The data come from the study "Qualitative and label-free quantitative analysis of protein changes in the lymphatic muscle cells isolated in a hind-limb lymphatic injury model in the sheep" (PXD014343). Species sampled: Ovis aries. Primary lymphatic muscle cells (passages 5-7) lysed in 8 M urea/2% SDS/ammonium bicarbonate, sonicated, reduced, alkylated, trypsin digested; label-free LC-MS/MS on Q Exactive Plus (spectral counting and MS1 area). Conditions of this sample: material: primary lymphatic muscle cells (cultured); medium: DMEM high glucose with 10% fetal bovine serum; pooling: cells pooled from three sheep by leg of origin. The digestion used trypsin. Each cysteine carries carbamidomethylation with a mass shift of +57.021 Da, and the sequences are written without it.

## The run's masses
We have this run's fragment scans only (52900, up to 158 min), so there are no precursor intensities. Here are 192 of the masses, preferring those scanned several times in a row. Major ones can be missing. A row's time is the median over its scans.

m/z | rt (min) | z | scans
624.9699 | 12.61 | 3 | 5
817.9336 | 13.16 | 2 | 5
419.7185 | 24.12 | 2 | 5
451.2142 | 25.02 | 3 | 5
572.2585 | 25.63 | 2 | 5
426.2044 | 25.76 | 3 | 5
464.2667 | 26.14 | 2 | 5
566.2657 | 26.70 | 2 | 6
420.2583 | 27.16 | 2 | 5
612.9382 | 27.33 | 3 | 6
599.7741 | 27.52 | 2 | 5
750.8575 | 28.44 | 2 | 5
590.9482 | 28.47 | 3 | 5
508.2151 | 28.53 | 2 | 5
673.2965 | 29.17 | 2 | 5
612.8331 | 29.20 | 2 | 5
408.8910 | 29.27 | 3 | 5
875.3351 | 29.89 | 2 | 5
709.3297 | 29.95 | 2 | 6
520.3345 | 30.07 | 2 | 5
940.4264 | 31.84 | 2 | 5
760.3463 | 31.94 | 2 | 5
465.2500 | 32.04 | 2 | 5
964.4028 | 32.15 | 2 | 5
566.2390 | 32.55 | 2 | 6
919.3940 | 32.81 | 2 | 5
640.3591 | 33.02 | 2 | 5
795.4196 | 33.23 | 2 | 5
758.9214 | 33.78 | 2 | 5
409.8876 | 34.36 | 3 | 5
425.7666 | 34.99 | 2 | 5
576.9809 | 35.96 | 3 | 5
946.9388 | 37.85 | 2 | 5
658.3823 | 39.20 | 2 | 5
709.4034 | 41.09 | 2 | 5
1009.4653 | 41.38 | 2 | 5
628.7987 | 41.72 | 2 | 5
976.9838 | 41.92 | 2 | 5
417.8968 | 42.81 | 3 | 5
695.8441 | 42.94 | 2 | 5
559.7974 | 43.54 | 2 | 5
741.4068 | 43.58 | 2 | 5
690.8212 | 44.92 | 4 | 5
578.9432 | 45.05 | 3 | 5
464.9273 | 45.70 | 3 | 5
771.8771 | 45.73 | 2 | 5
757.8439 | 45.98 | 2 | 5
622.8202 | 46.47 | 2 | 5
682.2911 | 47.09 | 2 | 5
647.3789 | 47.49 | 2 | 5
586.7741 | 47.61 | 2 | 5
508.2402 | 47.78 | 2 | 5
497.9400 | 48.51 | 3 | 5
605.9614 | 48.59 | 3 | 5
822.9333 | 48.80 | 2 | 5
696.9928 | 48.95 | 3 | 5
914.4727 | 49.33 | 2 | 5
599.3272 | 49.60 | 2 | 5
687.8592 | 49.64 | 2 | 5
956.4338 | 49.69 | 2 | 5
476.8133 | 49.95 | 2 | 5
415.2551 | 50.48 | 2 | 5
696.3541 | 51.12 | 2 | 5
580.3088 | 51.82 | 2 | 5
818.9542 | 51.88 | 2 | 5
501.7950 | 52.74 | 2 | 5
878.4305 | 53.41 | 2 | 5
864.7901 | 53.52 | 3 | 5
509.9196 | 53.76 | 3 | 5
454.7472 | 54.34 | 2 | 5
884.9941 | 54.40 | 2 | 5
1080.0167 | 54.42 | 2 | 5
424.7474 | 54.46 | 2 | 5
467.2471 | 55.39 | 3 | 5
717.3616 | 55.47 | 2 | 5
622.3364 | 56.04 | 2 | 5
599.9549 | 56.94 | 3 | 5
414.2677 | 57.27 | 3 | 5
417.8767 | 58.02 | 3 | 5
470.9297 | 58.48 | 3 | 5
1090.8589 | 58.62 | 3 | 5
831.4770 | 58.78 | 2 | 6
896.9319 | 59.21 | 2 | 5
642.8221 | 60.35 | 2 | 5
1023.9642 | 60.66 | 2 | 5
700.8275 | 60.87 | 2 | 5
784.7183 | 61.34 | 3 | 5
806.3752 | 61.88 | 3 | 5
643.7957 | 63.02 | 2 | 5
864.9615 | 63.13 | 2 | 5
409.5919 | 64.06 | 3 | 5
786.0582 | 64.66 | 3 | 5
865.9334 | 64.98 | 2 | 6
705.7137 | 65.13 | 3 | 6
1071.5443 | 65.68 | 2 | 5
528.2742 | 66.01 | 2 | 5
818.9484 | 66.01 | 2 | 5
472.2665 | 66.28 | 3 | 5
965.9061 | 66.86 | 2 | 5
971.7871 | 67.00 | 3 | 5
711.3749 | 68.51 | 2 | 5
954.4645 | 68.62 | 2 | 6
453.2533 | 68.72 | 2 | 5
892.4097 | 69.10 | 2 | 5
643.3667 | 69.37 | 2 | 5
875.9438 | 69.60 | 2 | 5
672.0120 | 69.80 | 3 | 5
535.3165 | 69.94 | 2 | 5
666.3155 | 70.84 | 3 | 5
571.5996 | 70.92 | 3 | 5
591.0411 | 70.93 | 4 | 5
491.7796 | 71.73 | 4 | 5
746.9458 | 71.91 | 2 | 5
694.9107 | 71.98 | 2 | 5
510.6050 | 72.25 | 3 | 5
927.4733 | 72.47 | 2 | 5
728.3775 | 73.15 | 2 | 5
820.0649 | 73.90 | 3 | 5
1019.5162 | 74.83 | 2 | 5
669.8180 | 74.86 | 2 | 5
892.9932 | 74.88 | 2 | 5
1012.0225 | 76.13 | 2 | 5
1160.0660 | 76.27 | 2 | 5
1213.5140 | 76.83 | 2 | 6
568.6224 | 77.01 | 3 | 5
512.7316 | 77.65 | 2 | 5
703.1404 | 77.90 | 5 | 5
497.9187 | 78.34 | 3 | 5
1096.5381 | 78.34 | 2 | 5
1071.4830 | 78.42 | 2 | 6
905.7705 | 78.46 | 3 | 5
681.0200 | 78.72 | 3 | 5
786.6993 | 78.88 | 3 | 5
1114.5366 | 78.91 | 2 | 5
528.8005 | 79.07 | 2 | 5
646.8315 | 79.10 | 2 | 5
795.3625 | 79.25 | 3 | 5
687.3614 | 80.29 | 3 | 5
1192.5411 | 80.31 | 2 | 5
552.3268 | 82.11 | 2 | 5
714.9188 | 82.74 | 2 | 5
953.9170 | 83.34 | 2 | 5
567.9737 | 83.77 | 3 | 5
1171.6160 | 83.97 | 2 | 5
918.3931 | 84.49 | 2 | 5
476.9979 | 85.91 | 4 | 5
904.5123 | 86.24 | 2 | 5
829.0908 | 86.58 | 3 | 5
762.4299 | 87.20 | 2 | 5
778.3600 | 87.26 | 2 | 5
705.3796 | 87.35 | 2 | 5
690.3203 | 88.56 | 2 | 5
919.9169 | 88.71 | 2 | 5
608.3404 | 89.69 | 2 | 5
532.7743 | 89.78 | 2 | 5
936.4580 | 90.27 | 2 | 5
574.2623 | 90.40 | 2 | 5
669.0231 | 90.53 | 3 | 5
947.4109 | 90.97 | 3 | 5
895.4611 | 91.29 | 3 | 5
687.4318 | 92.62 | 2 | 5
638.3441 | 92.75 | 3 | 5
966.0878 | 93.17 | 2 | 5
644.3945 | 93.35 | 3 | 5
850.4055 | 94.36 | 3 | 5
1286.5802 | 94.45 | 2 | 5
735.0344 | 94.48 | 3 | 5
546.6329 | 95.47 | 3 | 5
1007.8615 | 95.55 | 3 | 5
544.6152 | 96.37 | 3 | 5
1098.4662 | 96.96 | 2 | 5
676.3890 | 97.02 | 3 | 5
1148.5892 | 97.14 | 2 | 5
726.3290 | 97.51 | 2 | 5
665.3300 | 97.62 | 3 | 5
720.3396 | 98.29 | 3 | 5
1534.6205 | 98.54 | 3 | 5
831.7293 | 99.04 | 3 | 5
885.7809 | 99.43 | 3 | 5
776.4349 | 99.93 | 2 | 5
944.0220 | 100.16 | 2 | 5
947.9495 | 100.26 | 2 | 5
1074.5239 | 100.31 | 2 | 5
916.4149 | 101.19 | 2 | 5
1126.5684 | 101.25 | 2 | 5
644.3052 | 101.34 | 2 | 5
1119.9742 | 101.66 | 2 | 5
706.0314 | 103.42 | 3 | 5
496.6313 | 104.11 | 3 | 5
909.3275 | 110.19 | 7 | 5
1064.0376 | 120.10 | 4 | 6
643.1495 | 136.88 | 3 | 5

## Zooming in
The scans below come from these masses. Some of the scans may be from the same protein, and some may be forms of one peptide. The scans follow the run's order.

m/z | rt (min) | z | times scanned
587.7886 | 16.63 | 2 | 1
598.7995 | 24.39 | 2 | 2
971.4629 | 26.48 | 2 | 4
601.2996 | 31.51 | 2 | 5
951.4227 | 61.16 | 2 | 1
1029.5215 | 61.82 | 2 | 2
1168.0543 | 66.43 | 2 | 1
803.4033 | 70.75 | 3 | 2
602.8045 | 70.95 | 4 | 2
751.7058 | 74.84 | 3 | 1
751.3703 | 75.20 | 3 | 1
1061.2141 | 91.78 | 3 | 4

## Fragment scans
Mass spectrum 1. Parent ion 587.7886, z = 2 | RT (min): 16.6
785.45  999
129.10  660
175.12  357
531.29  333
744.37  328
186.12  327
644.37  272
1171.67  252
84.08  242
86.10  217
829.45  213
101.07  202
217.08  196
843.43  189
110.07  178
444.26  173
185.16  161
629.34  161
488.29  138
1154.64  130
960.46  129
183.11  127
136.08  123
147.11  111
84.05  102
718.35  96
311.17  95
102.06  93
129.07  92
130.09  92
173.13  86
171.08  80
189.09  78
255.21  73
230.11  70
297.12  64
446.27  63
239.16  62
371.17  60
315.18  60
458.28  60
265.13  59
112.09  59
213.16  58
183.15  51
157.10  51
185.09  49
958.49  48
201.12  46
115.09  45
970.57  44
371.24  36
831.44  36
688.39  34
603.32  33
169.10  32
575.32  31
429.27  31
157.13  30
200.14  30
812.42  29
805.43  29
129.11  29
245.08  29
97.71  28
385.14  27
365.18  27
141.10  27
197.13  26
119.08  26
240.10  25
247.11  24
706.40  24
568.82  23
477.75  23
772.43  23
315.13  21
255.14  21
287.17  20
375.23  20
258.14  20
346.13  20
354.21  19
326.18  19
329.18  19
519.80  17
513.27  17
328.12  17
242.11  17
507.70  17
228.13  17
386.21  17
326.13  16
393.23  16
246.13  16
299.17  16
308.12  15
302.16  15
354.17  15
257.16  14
Candidate sequences:
- TDEGQLSPATR (confidence 99%)
Protein: Plectin (PLEC, A0AC11DDR3)
Assigned peaks:
| m/z | ion |
|---|---|
| 175.12 | y1 |
| 444.26 | y4 |
| 531.29 | y5 |
| 644.37 | y6 |
| 772.43 | y7 |
| 829.45 | y8 |
| 958.49 | y9 |
| 217.08 | b2 |
| 346.13 | b3 |
| 812.42 | y8-NH3 |
| 328.12 | b3-H2O |
| 385.14 | b4-H2O |
| 189.09 | a2 |
| 297.12 | internal EGQ-H2O |
| 299.17 | internal GQL |
| 311.17 | internal QLS-H2O |
| 315.13 | internal EGQ |
| 329.18 | internal QLS |
| 84.05 | imm(E-H2O) |
| 86.10 | imm(L/I) |
| 101.07 | imm(Q) |
| 102.06 | imm(E) |
| 112.09 | imm(R-NH3) |
| 129.11 | imm(R) |

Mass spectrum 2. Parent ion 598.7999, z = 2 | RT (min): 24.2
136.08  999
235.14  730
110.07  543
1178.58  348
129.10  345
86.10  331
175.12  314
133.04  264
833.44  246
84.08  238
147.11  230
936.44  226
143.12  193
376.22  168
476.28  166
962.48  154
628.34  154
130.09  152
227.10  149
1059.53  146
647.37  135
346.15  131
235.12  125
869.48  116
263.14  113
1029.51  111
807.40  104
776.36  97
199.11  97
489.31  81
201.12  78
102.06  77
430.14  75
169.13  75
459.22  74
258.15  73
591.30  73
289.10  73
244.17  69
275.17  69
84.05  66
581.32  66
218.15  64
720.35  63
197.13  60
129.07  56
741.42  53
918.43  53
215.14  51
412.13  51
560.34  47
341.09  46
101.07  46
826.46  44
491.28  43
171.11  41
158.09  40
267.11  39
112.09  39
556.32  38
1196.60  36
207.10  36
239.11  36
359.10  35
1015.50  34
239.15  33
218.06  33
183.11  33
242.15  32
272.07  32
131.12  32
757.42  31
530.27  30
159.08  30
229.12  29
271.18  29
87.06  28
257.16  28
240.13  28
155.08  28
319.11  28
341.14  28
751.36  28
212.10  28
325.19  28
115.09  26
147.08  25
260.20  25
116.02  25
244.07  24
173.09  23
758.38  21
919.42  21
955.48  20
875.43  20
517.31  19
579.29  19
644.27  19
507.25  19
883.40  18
Candidate sequences:
- HPELEDSTLR (confidence 99%)
Protein: Plectin (PLEC, A0AC11DDR3)
Assigned peaks:
| m/z | ion |
|---|---|
| 175.12 | y1 |
| 476.28 | y4 |
| 720.35 | y6 |
| 833.44 | y7 |
| 962.48 | y8 |
| 1059.53 | y9 |
| 530.27 | y9 2+ |
| 235.12 | b2 |
| 158.09 | y1-NH3 |
| 271.18 | y2-NH3 |
| 346.15 | b3-H2O |
| 1196.60 | prec |
| 84.05 | imm(E-H2O) |
| 86.10 | imm(L/I) |
| 102.06 | imm(E) |
| 110.07 | imm(H) |
| 112.09 | imm(R-NH3) |
Likely also present: YVECSALTQK (2+), giving y1 147.11, b2 263.14, y2 275.17, y3 376.22, y4 489.31, y5 560.34, y6 647.37, y7 807.40, y8 936.44

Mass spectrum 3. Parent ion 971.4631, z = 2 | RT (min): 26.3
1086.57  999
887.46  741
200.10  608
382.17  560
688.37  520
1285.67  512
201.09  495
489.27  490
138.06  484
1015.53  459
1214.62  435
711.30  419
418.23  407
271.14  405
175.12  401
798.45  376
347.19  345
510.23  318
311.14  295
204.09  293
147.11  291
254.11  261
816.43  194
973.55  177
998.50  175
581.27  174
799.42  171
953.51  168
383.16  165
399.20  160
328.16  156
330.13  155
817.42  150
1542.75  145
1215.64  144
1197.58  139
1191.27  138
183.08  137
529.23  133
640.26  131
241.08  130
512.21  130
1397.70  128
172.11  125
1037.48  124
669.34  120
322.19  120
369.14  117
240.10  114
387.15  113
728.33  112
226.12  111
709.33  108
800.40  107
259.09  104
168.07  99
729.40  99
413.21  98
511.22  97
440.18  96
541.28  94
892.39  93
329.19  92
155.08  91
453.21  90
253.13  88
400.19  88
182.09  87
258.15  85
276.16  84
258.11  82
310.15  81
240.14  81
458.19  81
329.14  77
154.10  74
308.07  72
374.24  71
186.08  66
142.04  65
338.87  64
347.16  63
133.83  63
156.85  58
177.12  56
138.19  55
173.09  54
Candidate sequences:
- QAAEEQAQAQAQAQAAAEK (confidence 99%)
Protein: Plectin (PLEC, A0AC11DDR3)
Assigned peaks:
| m/z | ion |
|---|---|
| 147.11 | y1 |
| 276.16 | y2 |
| 347.19 | y3 |
| 418.23 | y4 |
| 489.27 | y5 |
| 688.37 | y7 |
| 816.43 | y8 |
| 887.46 | y9 |
| 1015.53 | y10 |
| 1086.57 | y11 |
| 1214.62 | y12 |
| 1285.67 | y13 |
| 1542.75 | y15 |
| 200.10 | b2 |
| 271.14 | b3 |
| 400.19 | b4 |
| 529.23 | b5 |
| 728.33 | b7 |
| 258.15 | y2-H2O |
| 998.50 | y10-NH3 |
| 182.09 | b2-H2O |
| 183.08 | b2-NH3 |
| 253.13 | b3-H2O |
| 254.11 | b3-NH3 |
| 382.17 | b4-H2O |
| 383.16 | b4-NH3 |
| 511.22 | b5-H2O |
| 512.21 | b5-NH3 |
| 640.26 | b6-NH3 |
| 711.30 | b7-NH3 |
| 1037.48 | b10-H2O |
| 172.11 | a2 |
| 173.09 | internal AE-CO |
| 201.09 | internal AE |
| 240.10 | internal EQ-H2O |
| 241.08 | internal EE-H2O |
| 258.11 | internal EQ |
| 259.09 | internal EE |
| 328.16 | internal QAQ |
| 330.13 | internal AEE |
| 399.20 | internal QAQA |
| 458.19 | internal AEEQ |

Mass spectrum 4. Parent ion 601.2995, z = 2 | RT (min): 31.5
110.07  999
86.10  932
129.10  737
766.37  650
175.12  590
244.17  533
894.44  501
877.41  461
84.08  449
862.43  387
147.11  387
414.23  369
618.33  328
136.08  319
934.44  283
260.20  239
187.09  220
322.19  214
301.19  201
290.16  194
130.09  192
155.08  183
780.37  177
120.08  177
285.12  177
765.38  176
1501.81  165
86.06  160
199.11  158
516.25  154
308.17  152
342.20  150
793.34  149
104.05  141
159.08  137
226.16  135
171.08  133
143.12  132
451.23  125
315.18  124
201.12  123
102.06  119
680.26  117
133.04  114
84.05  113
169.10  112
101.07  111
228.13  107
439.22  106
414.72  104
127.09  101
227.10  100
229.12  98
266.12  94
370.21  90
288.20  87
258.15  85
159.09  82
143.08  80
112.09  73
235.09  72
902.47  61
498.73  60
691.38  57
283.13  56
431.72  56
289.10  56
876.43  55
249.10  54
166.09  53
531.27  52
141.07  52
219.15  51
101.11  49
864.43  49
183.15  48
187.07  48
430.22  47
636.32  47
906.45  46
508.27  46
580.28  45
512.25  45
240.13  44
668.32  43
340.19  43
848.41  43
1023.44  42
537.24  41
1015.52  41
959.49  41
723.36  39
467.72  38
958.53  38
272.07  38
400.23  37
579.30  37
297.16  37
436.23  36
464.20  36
Candidate sequences:
- GLHQSVEEFR (confidence 99%)
Protein: Plectin (PLEC, A0AC11DDR3)
Assigned peaks:
| m/z | ion |
|---|---|
| 175.12 | y1 |
| 322.19 | y2 |
| 451.23 | y3 |
| 766.37 | y6 |
| 894.44 | y7 |
| 516.25 | y8 2+ |
| 308.17 | b3 |
| 436.23 | b4 |
| 876.43 | y7-H2O |
| 877.41 | y7-NH3 |
| 290.16 | b3-H2O |
| 143.12 | a2 |
| 84.05 | imm(E-H2O) |
| 86.10 | imm(L/I) |
| 101.07 | imm(Q) |
| 102.06 | imm(E) |
| 110.07 | imm(H) |
| 112.09 | imm(R-NH3) |
| 120.08 | imm(F) |
Likely also present: MMPECQCPPHMAGPR (3+), giving y4 400.23, y5 531.27, y7 765.38, y8 862.43

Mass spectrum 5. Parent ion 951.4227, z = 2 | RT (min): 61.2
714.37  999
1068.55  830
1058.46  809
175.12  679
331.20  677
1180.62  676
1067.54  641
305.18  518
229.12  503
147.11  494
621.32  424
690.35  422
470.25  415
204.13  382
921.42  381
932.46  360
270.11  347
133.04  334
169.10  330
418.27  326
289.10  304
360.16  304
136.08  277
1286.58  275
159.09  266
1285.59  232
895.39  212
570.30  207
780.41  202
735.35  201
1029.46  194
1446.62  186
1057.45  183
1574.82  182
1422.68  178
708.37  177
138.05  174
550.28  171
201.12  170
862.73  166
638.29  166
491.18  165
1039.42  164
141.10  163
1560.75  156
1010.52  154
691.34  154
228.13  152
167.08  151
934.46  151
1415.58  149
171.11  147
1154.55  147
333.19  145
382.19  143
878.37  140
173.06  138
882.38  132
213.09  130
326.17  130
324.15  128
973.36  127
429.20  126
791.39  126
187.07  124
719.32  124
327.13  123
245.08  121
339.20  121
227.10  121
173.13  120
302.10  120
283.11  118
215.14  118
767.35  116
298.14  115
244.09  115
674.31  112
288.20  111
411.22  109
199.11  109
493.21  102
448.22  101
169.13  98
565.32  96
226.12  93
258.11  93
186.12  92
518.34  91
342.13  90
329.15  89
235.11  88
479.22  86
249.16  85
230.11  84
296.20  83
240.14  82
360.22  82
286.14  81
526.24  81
Candidate sequences:
- GDECQMLGPAQPFHWK picked at isotope +1 (confidence 75%)
- GDECQ[Deamidated]MLGPAQPFHWK (confidence 20%)
Either deamidation, or the instrument picked a heavier isotope.
Protein: Plectin (PLEC, A0AC11DDR3)
Assigned peaks, assuming the first:
| m/z | ion |
|---|---|
| 147.11 | y1 |
| 333.19 | y2 |
| 470.25 | y3 |
| 714.37 | y5 |
| 1010.52 | y8 |
| 1067.54 | y9 |
| 1180.62 | y10 |
| 173.06 | b2 |
| 302.10 | b3 |
| 133.04 | imm(C(cam)) |
| 159.09 | imm(W) |

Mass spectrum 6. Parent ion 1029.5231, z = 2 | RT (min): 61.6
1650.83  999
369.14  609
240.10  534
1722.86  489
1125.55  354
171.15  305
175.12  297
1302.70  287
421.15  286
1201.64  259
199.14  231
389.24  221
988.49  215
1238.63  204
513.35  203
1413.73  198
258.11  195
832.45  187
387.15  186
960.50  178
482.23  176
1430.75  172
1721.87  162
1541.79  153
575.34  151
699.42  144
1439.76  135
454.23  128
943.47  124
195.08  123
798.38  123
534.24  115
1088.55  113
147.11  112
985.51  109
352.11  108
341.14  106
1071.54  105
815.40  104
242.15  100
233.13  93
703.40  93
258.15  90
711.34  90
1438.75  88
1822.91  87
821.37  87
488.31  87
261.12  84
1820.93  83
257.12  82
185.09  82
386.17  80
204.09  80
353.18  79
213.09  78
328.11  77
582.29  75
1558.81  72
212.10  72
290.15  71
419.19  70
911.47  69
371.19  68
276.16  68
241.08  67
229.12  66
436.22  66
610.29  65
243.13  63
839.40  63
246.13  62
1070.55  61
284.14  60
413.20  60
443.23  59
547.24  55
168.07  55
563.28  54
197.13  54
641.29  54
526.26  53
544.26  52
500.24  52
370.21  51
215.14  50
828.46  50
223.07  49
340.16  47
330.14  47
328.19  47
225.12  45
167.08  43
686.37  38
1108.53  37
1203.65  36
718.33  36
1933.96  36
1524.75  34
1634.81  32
Candidate sequences:
- EQELQQTLQQEQSVLEK (confidence 99%)
Protein: Plectin (PLEC, A0AC11DDR3)
Assigned peaks:
| m/z | ion |
|---|---|
| 147.11 | y1 |
| 276.16 | y2 |
| 389.24 | y3 |
| 488.31 | y4 |
| 575.34 | y5 |
| 703.40 | y6 |
| 832.45 | y7 |
| 960.50 | y8 |
| 1088.55 | y9 |
| 1201.64 | y10 |
| 1302.70 | y11 |
| 1430.75 | y12 |
| 1558.81 | y13 |
| 258.11 | b2 |
| 387.15 | b3 |
| 258.15 | y2-H2O |
| 686.37 | y6-NH3 |
| 943.47 | y8-NH3 |
| 1070.55 | y9-H2O |
| 1071.54 | y9-NH3 |
| 1413.73 | y12-NH3 |
| 1541.79 | y13-NH3 |
| 240.10 | b2-H2O |
| 241.08 | b2-NH3 |
| 369.14 | b3-H2O |
| 482.23 | b4-H2O |
| 610.29 | b5-H2O |
| 353.18 | internal QEL-H2O |
| 370.21 | internal LQQ |
| 371.19 | internal QEL |
| 386.17 | internal QQE |

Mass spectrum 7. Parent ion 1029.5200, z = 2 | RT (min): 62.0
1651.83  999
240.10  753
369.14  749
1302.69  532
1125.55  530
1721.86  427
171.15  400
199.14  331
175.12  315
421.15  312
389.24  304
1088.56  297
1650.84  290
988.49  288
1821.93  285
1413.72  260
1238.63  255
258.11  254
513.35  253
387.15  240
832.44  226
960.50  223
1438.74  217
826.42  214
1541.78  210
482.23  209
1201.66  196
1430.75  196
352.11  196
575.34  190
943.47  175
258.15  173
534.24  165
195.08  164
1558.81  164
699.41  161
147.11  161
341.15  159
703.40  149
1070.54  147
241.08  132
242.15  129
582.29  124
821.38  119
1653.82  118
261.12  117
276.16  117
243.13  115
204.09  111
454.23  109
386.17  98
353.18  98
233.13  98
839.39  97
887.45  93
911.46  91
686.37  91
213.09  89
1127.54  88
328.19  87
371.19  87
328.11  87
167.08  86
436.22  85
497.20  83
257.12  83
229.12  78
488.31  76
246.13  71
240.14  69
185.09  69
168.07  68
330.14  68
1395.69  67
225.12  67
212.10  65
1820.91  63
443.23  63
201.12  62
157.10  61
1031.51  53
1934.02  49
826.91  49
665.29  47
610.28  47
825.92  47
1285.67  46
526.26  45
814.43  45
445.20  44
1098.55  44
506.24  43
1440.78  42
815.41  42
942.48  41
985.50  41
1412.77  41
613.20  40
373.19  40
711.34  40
The same precursor as scan 6 and at about the same time. Recurring here: scan 6's y6, y7, y8, y9, y10, y11, y12 and y13.
Candidate sequences:
- EQELQQTLQQEQSVLEK (confidence 99%)
Protein: Plectin (PLEC, A0AC11DDR3)
Assigned peaks:
| m/z | ion |
|---|---|
| 147.11 | y1 |
| 276.16 | y2 |
| 389.24 | y3 |
| 488.31 | y4 |
| 575.34 | y5 |
| 703.40 | y6 |
| 832.44 | y7 |
| 960.50 | y8 |
| 1088.56 | y9 |
| 1201.66 | y10 |
| 1302.69 | y11 |
| 1430.75 | y12 |
| 1558.81 | y13 |
| 258.11 | b2 |
| 387.15 | b3 |
| 1098.55 | b9 |
| 258.15 | y2-H2O |
| 686.37 | y6-NH3 |
| 814.43 | y7-H2O |
| 815.41 | y7-NH3 |
| 942.48 | y8-H2O |
| 943.47 | y8-NH3 |
| 1070.54 | y9-H2O |
| 1285.67 | y11-NH3 |
| 1413.72 | y12-NH3 |
| 1541.78 | y13-NH3 |
| 240.10 | b2-H2O |
| 241.08 | b2-NH3 |
| 369.14 | b3-H2O |
| 482.23 | b4-H2O |
| 610.28 | b5-H2O |
| 839.39 | b7-H2O |
| 225.12 | internal EL-H2O |
| 242.15 | internal LQ |
| 243.13 | internal EL |
| 257.12 | internal QQ |
| 353.18 | internal QEL-H2O |
| 371.19 | internal QEL |
| 386.17 | internal QQE |

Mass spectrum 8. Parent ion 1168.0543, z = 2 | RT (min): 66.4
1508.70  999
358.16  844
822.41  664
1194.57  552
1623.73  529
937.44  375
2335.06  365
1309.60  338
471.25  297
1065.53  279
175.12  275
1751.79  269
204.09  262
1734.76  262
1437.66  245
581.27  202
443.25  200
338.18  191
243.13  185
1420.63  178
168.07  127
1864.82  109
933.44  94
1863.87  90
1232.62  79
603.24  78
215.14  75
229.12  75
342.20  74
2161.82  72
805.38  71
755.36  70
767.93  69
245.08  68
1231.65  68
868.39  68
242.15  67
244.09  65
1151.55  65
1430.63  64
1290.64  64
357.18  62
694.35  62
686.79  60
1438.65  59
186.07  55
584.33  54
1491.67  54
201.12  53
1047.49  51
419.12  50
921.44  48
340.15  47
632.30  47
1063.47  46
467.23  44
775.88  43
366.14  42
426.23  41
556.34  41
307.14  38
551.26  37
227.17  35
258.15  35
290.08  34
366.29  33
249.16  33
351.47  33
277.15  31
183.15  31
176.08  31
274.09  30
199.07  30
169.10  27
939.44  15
Candidate sequences:
- LEDLLQDAQDEKDQLNEYR (confidence 99%)
Protein: Plectin (PLEC, A0AC11DDR3)
Assigned peaks:
| m/z | ion |
|---|---|
| 175.12 | y1 |
| 338.18 | y2 |
| 467.23 | y3 |
| 581.27 | y4 |
| 694.35 | y5 |
| 822.41 | y6 |
| 937.44 | y7 |
| 1065.53 | y8 |
| 1194.57 | y9 |
| 1309.60 | y10 |
| 1437.66 | y11 |
| 1508.70 | y12 |
| 1623.73 | y13 |
| 1751.79 | y14 |
| 243.13 | b2 |
| 358.16 | b3 |
| 471.25 | b4 |
| 584.33 | b5 |
| 805.38 | y6-NH3 |
| 1420.63 | y11-NH3 |
| 1491.67 | y12-NH3 |
| 1734.76 | y14-NH3 |
| 340.15 | b3-H2O |
| 215.14 | a2 |
| 443.25 | a4 |
| 556.34 | a5 |
| 201.12 | internal DL-CO |
| 227.17 | internal LL |
| 229.12 | internal DL |
| 242.15 | internal LQ |
| 244.09 | internal QD |
| 245.08 | internal ED |
| 258.15 | internal EK |
| 342.20 | internal DLL |
| 357.18 | internal LQD |

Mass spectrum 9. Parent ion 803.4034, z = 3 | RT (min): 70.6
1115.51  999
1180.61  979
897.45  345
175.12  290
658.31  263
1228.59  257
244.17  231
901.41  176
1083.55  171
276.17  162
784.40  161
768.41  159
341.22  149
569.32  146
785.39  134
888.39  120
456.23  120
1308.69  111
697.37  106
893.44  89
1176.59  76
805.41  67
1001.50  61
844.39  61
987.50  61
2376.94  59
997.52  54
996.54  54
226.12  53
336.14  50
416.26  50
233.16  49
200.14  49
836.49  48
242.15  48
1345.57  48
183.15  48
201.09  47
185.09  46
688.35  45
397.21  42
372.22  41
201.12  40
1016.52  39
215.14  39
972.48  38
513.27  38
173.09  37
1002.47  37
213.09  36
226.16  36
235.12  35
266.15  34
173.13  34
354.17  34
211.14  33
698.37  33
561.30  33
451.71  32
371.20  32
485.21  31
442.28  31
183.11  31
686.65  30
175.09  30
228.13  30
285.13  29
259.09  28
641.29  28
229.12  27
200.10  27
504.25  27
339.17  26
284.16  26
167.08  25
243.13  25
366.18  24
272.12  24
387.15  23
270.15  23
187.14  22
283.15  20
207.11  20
Candidate sequences:
- RVDSAEWGVDLPSVEAQLGSHR (confidence 99%)
Protein: Plectin (PLEC, A0AC11DDR3)
Assigned peaks:
| m/z | ion |
|---|---|
| 175.12 | y1 |
| 456.23 | y4 |
| 569.32 | y5 |
| 697.37 | y6 |
| 768.41 | y7 |
| 897.45 | y8 |
| 1083.55 | y10 |
| 1180.61 | y11 |
| 658.31 | b6 |
| 844.39 | b7 |
| 901.41 | b8 |
| 1115.51 | b10 |
| 1228.59 | b11 |
| 354.17 | b3-NH3 |
| 641.29 | b6-NH3 |
| 167.08 | internal PS-H2O |
| 173.09 | internal AE-CO |
| 183.15 | internal LP-CO |
| 185.09 | internal PS |
| 200.10 | internal AQ |
| 201.09 | internal AE |
| 201.12 | internal DL-CO |
| 211.14 | internal LP |
| 229.12 | internal DL |
| 242.15 | internal QL |
| 272.12 | internal GVD |

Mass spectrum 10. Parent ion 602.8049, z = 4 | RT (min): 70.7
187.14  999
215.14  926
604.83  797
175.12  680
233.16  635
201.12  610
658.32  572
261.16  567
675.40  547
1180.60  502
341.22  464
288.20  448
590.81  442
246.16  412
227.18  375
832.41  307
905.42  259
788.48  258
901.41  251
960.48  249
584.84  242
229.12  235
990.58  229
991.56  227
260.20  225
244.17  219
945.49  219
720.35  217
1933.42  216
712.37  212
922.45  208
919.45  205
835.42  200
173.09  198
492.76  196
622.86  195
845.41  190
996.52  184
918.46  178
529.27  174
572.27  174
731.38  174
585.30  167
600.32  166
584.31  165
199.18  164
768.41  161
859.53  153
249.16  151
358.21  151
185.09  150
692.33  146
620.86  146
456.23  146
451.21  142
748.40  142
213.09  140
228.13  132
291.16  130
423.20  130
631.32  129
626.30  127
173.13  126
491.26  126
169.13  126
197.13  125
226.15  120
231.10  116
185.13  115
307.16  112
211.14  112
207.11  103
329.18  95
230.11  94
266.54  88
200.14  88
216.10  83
The same neutral mass as scan 9, in a different charge state and at about the same time. Shared peaks include that scan's b6, b8, y1, y4, y7 and y11.
Candidate sequences:
- RVDSAEWGVDLPSVEAQLGSHR (confidence 90%)
Protein: Plectin (PLEC, A0AC11DDR3)
Assigned peaks:
| m/z | ion |
|---|---|
| 175.12 | y1 |
| 456.23 | y4 |
| 768.41 | y7 |
| 996.52 | y9 |
| 1180.60 | y11 |
| 590.81 | y11 2+ |
| 584.31 | y16 3+ |
| 529.27 | b5 |
| 658.32 | b6 |
| 901.41 | b8 |
| 451.21 | b8 2+ |

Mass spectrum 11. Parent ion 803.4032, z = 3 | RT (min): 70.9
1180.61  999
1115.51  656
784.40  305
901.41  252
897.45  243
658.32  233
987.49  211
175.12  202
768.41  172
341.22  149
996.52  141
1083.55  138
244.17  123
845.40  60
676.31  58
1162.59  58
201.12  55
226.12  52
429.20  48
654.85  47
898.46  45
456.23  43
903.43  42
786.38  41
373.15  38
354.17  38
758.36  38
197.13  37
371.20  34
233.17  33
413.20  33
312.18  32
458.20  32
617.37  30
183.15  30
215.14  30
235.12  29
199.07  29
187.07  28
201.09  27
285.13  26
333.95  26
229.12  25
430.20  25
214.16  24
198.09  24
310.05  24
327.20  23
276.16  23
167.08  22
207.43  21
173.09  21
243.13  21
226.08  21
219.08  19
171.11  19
The same precursor as scan 9 and at about the same time. The peaks in common include that scan's b8, b10, y1, y4, y7, y8, y10 and y11.
Candidate sequences:
- RVDSAEWGVDLPSVEAQLGSHR (confidence 99%)
Protein: Plectin (PLEC, A0AC11DDR3)
Assigned peaks:
| m/z | ion |
|---|---|
| 175.12 | y1 |
| 312.18 | y2 |
| 456.23 | y4 |
| 768.41 | y7 |
| 897.45 | y8 |
| 996.52 | y9 |
| 1083.55 | y10 |
| 1180.61 | y11 |
| 371.20 | b3 |
| 658.32 | b6 |
| 901.41 | b8 |
| 1115.51 | b10 |
| 1162.59 | y11-H2O |
| 171.11 | internal LG |
| 173.09 | internal AE-CO |
| 201.09 | internal AE |
| 201.12 | internal DL-CO |
| 229.12 | internal DL |
| 373.15 | internal EWG |
| 413.20 | internal DLPS |

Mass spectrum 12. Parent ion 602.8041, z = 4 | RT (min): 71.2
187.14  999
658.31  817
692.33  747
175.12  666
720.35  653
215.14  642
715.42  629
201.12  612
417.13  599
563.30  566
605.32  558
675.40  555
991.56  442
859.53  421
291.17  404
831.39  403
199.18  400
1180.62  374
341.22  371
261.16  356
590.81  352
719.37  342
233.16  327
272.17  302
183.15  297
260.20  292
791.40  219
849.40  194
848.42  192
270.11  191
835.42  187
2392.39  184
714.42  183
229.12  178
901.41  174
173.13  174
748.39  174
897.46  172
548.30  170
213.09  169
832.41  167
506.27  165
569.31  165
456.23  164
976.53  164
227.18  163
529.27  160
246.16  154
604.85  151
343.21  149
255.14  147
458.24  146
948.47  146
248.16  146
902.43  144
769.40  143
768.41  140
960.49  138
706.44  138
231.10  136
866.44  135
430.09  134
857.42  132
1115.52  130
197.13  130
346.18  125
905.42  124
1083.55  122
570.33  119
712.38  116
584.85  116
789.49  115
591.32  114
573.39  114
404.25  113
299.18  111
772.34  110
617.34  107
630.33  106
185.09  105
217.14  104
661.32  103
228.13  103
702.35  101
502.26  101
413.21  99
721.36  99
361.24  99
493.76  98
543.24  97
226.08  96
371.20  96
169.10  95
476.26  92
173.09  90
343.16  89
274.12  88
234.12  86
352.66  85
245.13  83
The same neutral mass as scan 11, at another charge and at about the same time. Shared peaks include scan 11's b8, b10, y1, y4, y7, y8, y10 and y11.
Candidate sequences:
- RVDSAEWGVDLPSVEAQLGSHR (confidence 99%)
Protein: Plectin (PLEC, A0AC11DDR3)
Assigned peaks:
| m/z | ion |
|---|---|
| 175.12 | y1 |
| 456.23 | y4 |
| 569.31 | y5 |
| 768.41 | y7 |
| 897.46 | y8 |
| 1083.55 | y10 |
| 1180.62 | y11 |
| 590.81 | y11 2+ |
| 371.20 | b3 |
| 458.24 | b4 |
| 529.27 | b5 |
| 658.31 | b6 |
| 901.41 | b8 |
| 1115.52 | b10 |
| 343.21 | a3 |

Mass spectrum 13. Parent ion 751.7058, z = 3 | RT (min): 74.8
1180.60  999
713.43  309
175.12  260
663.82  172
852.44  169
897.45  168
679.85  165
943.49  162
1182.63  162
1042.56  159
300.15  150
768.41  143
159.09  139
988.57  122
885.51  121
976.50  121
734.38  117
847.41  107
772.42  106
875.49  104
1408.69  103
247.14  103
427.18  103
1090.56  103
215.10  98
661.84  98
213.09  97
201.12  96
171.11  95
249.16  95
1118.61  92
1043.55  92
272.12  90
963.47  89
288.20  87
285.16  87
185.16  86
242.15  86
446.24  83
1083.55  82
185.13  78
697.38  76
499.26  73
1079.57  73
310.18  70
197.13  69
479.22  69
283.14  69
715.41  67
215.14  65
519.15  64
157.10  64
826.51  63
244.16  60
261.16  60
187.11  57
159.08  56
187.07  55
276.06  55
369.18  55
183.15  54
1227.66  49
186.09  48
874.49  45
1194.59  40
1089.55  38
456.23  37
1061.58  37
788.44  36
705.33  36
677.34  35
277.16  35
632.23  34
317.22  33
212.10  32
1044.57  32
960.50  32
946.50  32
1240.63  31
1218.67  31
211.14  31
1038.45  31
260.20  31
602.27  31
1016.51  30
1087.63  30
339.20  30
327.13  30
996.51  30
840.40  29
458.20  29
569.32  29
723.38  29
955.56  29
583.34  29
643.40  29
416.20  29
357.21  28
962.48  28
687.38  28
Candidate sequences:
- VDSAEWGVDLPSVEAQLGSHR picked at isotope +1 (confidence 99%)
Protein: Plectin (PLEC, A0AC11DDR3)
Assigned peaks:
| m/z | ion |
|---|---|
| 175.12 | y1 |
| 456.23 | y4 |
| 569.32 | y5 |
| 285.16 | y5 2+ |
| 697.38 | y6 |
| 768.41 | y7 |
| 897.45 | y8 |
| 996.51 | y9 |
| 1083.55 | y10 |
| 1180.60 | y11 |
| 1408.69 | y13 |
| 215.10 | b2 |
| 187.11 | a2 |
| 272.12 | internal GVD |
| 300.15 | internal VEA |
| 458.20 | internal WGVD |
| 159.09 | imm(W) |

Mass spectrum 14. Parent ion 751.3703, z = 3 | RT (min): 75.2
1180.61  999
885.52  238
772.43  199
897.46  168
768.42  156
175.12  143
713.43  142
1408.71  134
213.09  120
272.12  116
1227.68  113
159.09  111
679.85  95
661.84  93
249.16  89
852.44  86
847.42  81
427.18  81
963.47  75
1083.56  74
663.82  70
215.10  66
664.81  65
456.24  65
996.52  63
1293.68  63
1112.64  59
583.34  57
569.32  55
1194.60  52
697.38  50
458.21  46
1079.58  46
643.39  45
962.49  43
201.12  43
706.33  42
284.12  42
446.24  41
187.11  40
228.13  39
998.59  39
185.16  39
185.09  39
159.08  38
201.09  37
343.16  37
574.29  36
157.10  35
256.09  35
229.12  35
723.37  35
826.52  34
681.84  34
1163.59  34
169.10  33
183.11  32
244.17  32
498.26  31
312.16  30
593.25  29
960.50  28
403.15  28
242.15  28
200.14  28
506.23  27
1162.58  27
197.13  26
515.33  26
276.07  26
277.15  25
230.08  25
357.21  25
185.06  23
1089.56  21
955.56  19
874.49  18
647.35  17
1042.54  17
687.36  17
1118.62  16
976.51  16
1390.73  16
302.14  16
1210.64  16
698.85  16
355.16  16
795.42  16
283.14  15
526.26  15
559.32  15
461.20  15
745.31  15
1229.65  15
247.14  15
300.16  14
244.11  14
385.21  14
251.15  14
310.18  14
Relative to scan 12, this peptide measures about 156.10 Da lighter. Shared peaks include scan 12's y1, y4, y5, y7, y8, y10 and y11. Shifted by that mass: scan 12's b3 to 215.10 (b2 here), b4 to 302.14 (b3 here), b8 to 745.31 (b7 here).
Candidate sequences:
- VDSAEWGVDLPSVEAQLGSHR (confidence 99%)
Protein: Plectin (PLEC, A0AC11DDR3)
Assigned peaks:
| m/z | ion |
|---|---|
| 175.12 | y1 |
| 456.24 | y4 |
| 569.32 | y5 |
| 697.38 | y6 |
| 768.42 | y7 |
| 897.46 | y8 |
| 996.52 | y9 |
| 1083.56 | y10 |
| 1180.61 | y11 |
| 1293.68 | y12 |
| 647.35 | y12 2+ |
| 1408.71 | y13 |
| 215.10 | b2 |
| 302.14 | b3 |
| 745.31 | b7 |
| 1162.58 | y11-H2O |
| 1163.59 | y11-NH3 |
| 1390.73 | y13-H2O |
| 284.12 | b3-H2O |
| 355.16 | b4-H2O |
| 187.11 | a2 |
| 157.10 | internal GV |
| 159.08 | internal SA |
| 185.09 | internal PS |
| 201.09 | internal AE |
| 201.12 | internal DL-CO |
| 229.12 | internal DL |
| 242.15 | internal QL |
| 244.11 | internal WG |
| 272.12 | internal GVD |
| 300.16 | internal VEA |
| 385.21 | internal GVDL |
| 403.15 | internal DSAE |
| 458.21 | internal WGVD |
| 159.09 | imm(W) |

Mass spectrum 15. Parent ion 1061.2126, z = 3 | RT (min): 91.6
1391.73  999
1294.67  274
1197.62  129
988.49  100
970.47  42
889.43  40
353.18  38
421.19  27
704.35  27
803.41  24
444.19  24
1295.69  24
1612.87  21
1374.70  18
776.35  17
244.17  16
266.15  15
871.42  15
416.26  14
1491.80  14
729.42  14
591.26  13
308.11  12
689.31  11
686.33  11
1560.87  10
Candidate sequences:
- VLSSSGSEAAVPSVCFLVPPPNQEALEAVAR (confidence 60%)
Protein: Plectin (PLEC, A0AC11DDR3), if the peptide is right
Assigned peaks:
| m/z | ion |
|---|---|
| 416.26 | y4 |
| 729.42 | y7 |
| 1197.62 | y11 |
| 1294.67 | y12 |
| 1391.73 | y13 |
| 889.43 | b10 |
| 988.49 | b11 |
| 1374.70 | y13-NH3 |
| 871.42 | b10-H2O |
| 970.47 | b11-H2O |
| 308.11 | internal CF |
| 421.19 | internal CFL |
| 444.19 | internal PSVC |
| 591.26 | internal PSVCF |

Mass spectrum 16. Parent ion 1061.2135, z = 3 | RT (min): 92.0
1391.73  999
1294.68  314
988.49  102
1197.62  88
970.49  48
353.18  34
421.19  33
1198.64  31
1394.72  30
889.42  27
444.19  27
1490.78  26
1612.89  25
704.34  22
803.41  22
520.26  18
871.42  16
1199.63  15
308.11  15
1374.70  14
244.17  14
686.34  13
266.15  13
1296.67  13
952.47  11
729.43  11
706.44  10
Candidate sequences:
- VLSSSGSEAAVPSVCFLVPPPNQEALEAVAR (confidence 60%)
Protein: Plectin (PLEC, A0AC11DDR3), if the peptide is right
Assigned peaks:
| m/z | ion |
|---|---|
| 729.43 | y7 |
| 1197.62 | y11 |
| 1294.68 | y12 |
| 1391.73 | y13 |
| 1490.78 | y14 |
| 889.42 | b10 |
| 988.49 | b11 |
| 1374.70 | y13-NH3 |
| 871.42 | b10-H2O |
| 970.49 | b11-H2O |
| 308.11 | internal CF |
| 421.19 | internal CFL |
| 444.19 | internal PSVC |
| 520.26 | internal VCFL |
| 704.34 | internal PSVCFL |

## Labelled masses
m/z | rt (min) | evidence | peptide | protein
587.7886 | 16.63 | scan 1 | TDEGQLSPATR | PLEC
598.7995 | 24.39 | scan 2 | HPELEDSTLR | PLEC
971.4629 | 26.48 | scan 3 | QAAEEQAQAQAQAQAAAEK | PLEC
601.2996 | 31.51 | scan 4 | GLHQSVEEFR | PLEC
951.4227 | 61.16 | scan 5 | GDECQMLGPAQPFHWK picked at isotope +1 (uncertain) | PLEC
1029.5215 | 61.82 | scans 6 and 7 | EQELQQTLQQEQSVLEK | PLEC
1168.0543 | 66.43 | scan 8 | LEDLLQDAQDEKDQLNEYR | PLEC
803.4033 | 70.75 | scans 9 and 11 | RVDSAEWGVDLPSVEAQLGSHR | PLEC
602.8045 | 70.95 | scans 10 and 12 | RVDSAEWGVDLPSVEAQLGSHR | PLEC
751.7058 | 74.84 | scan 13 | VDSAEWGVDLPSVEAQLGSHR picked at isotope +1 | PLEC
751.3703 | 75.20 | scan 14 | VDSAEWGVDLPSVEAQLGSHR | PLEC
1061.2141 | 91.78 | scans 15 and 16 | VLSSSGSEAAVPSVCFLVPPPNQEALEAVAR (uncertain) | PLEC, if the peptide is right

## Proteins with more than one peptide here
- Scans 1, 2, 3, 4, 5, 6, 7, 8, 9, 10, 11, 12, 13 and 14: 9 peptides of Plectin (PLEC, A0AC11DDR3). These scans cover residues 640-649, 664-695, 703-713, 886-904, 951-966, 2188-2204 and 2245-2263 of its 4671 residues. Scans 15 and 16 may belong here too.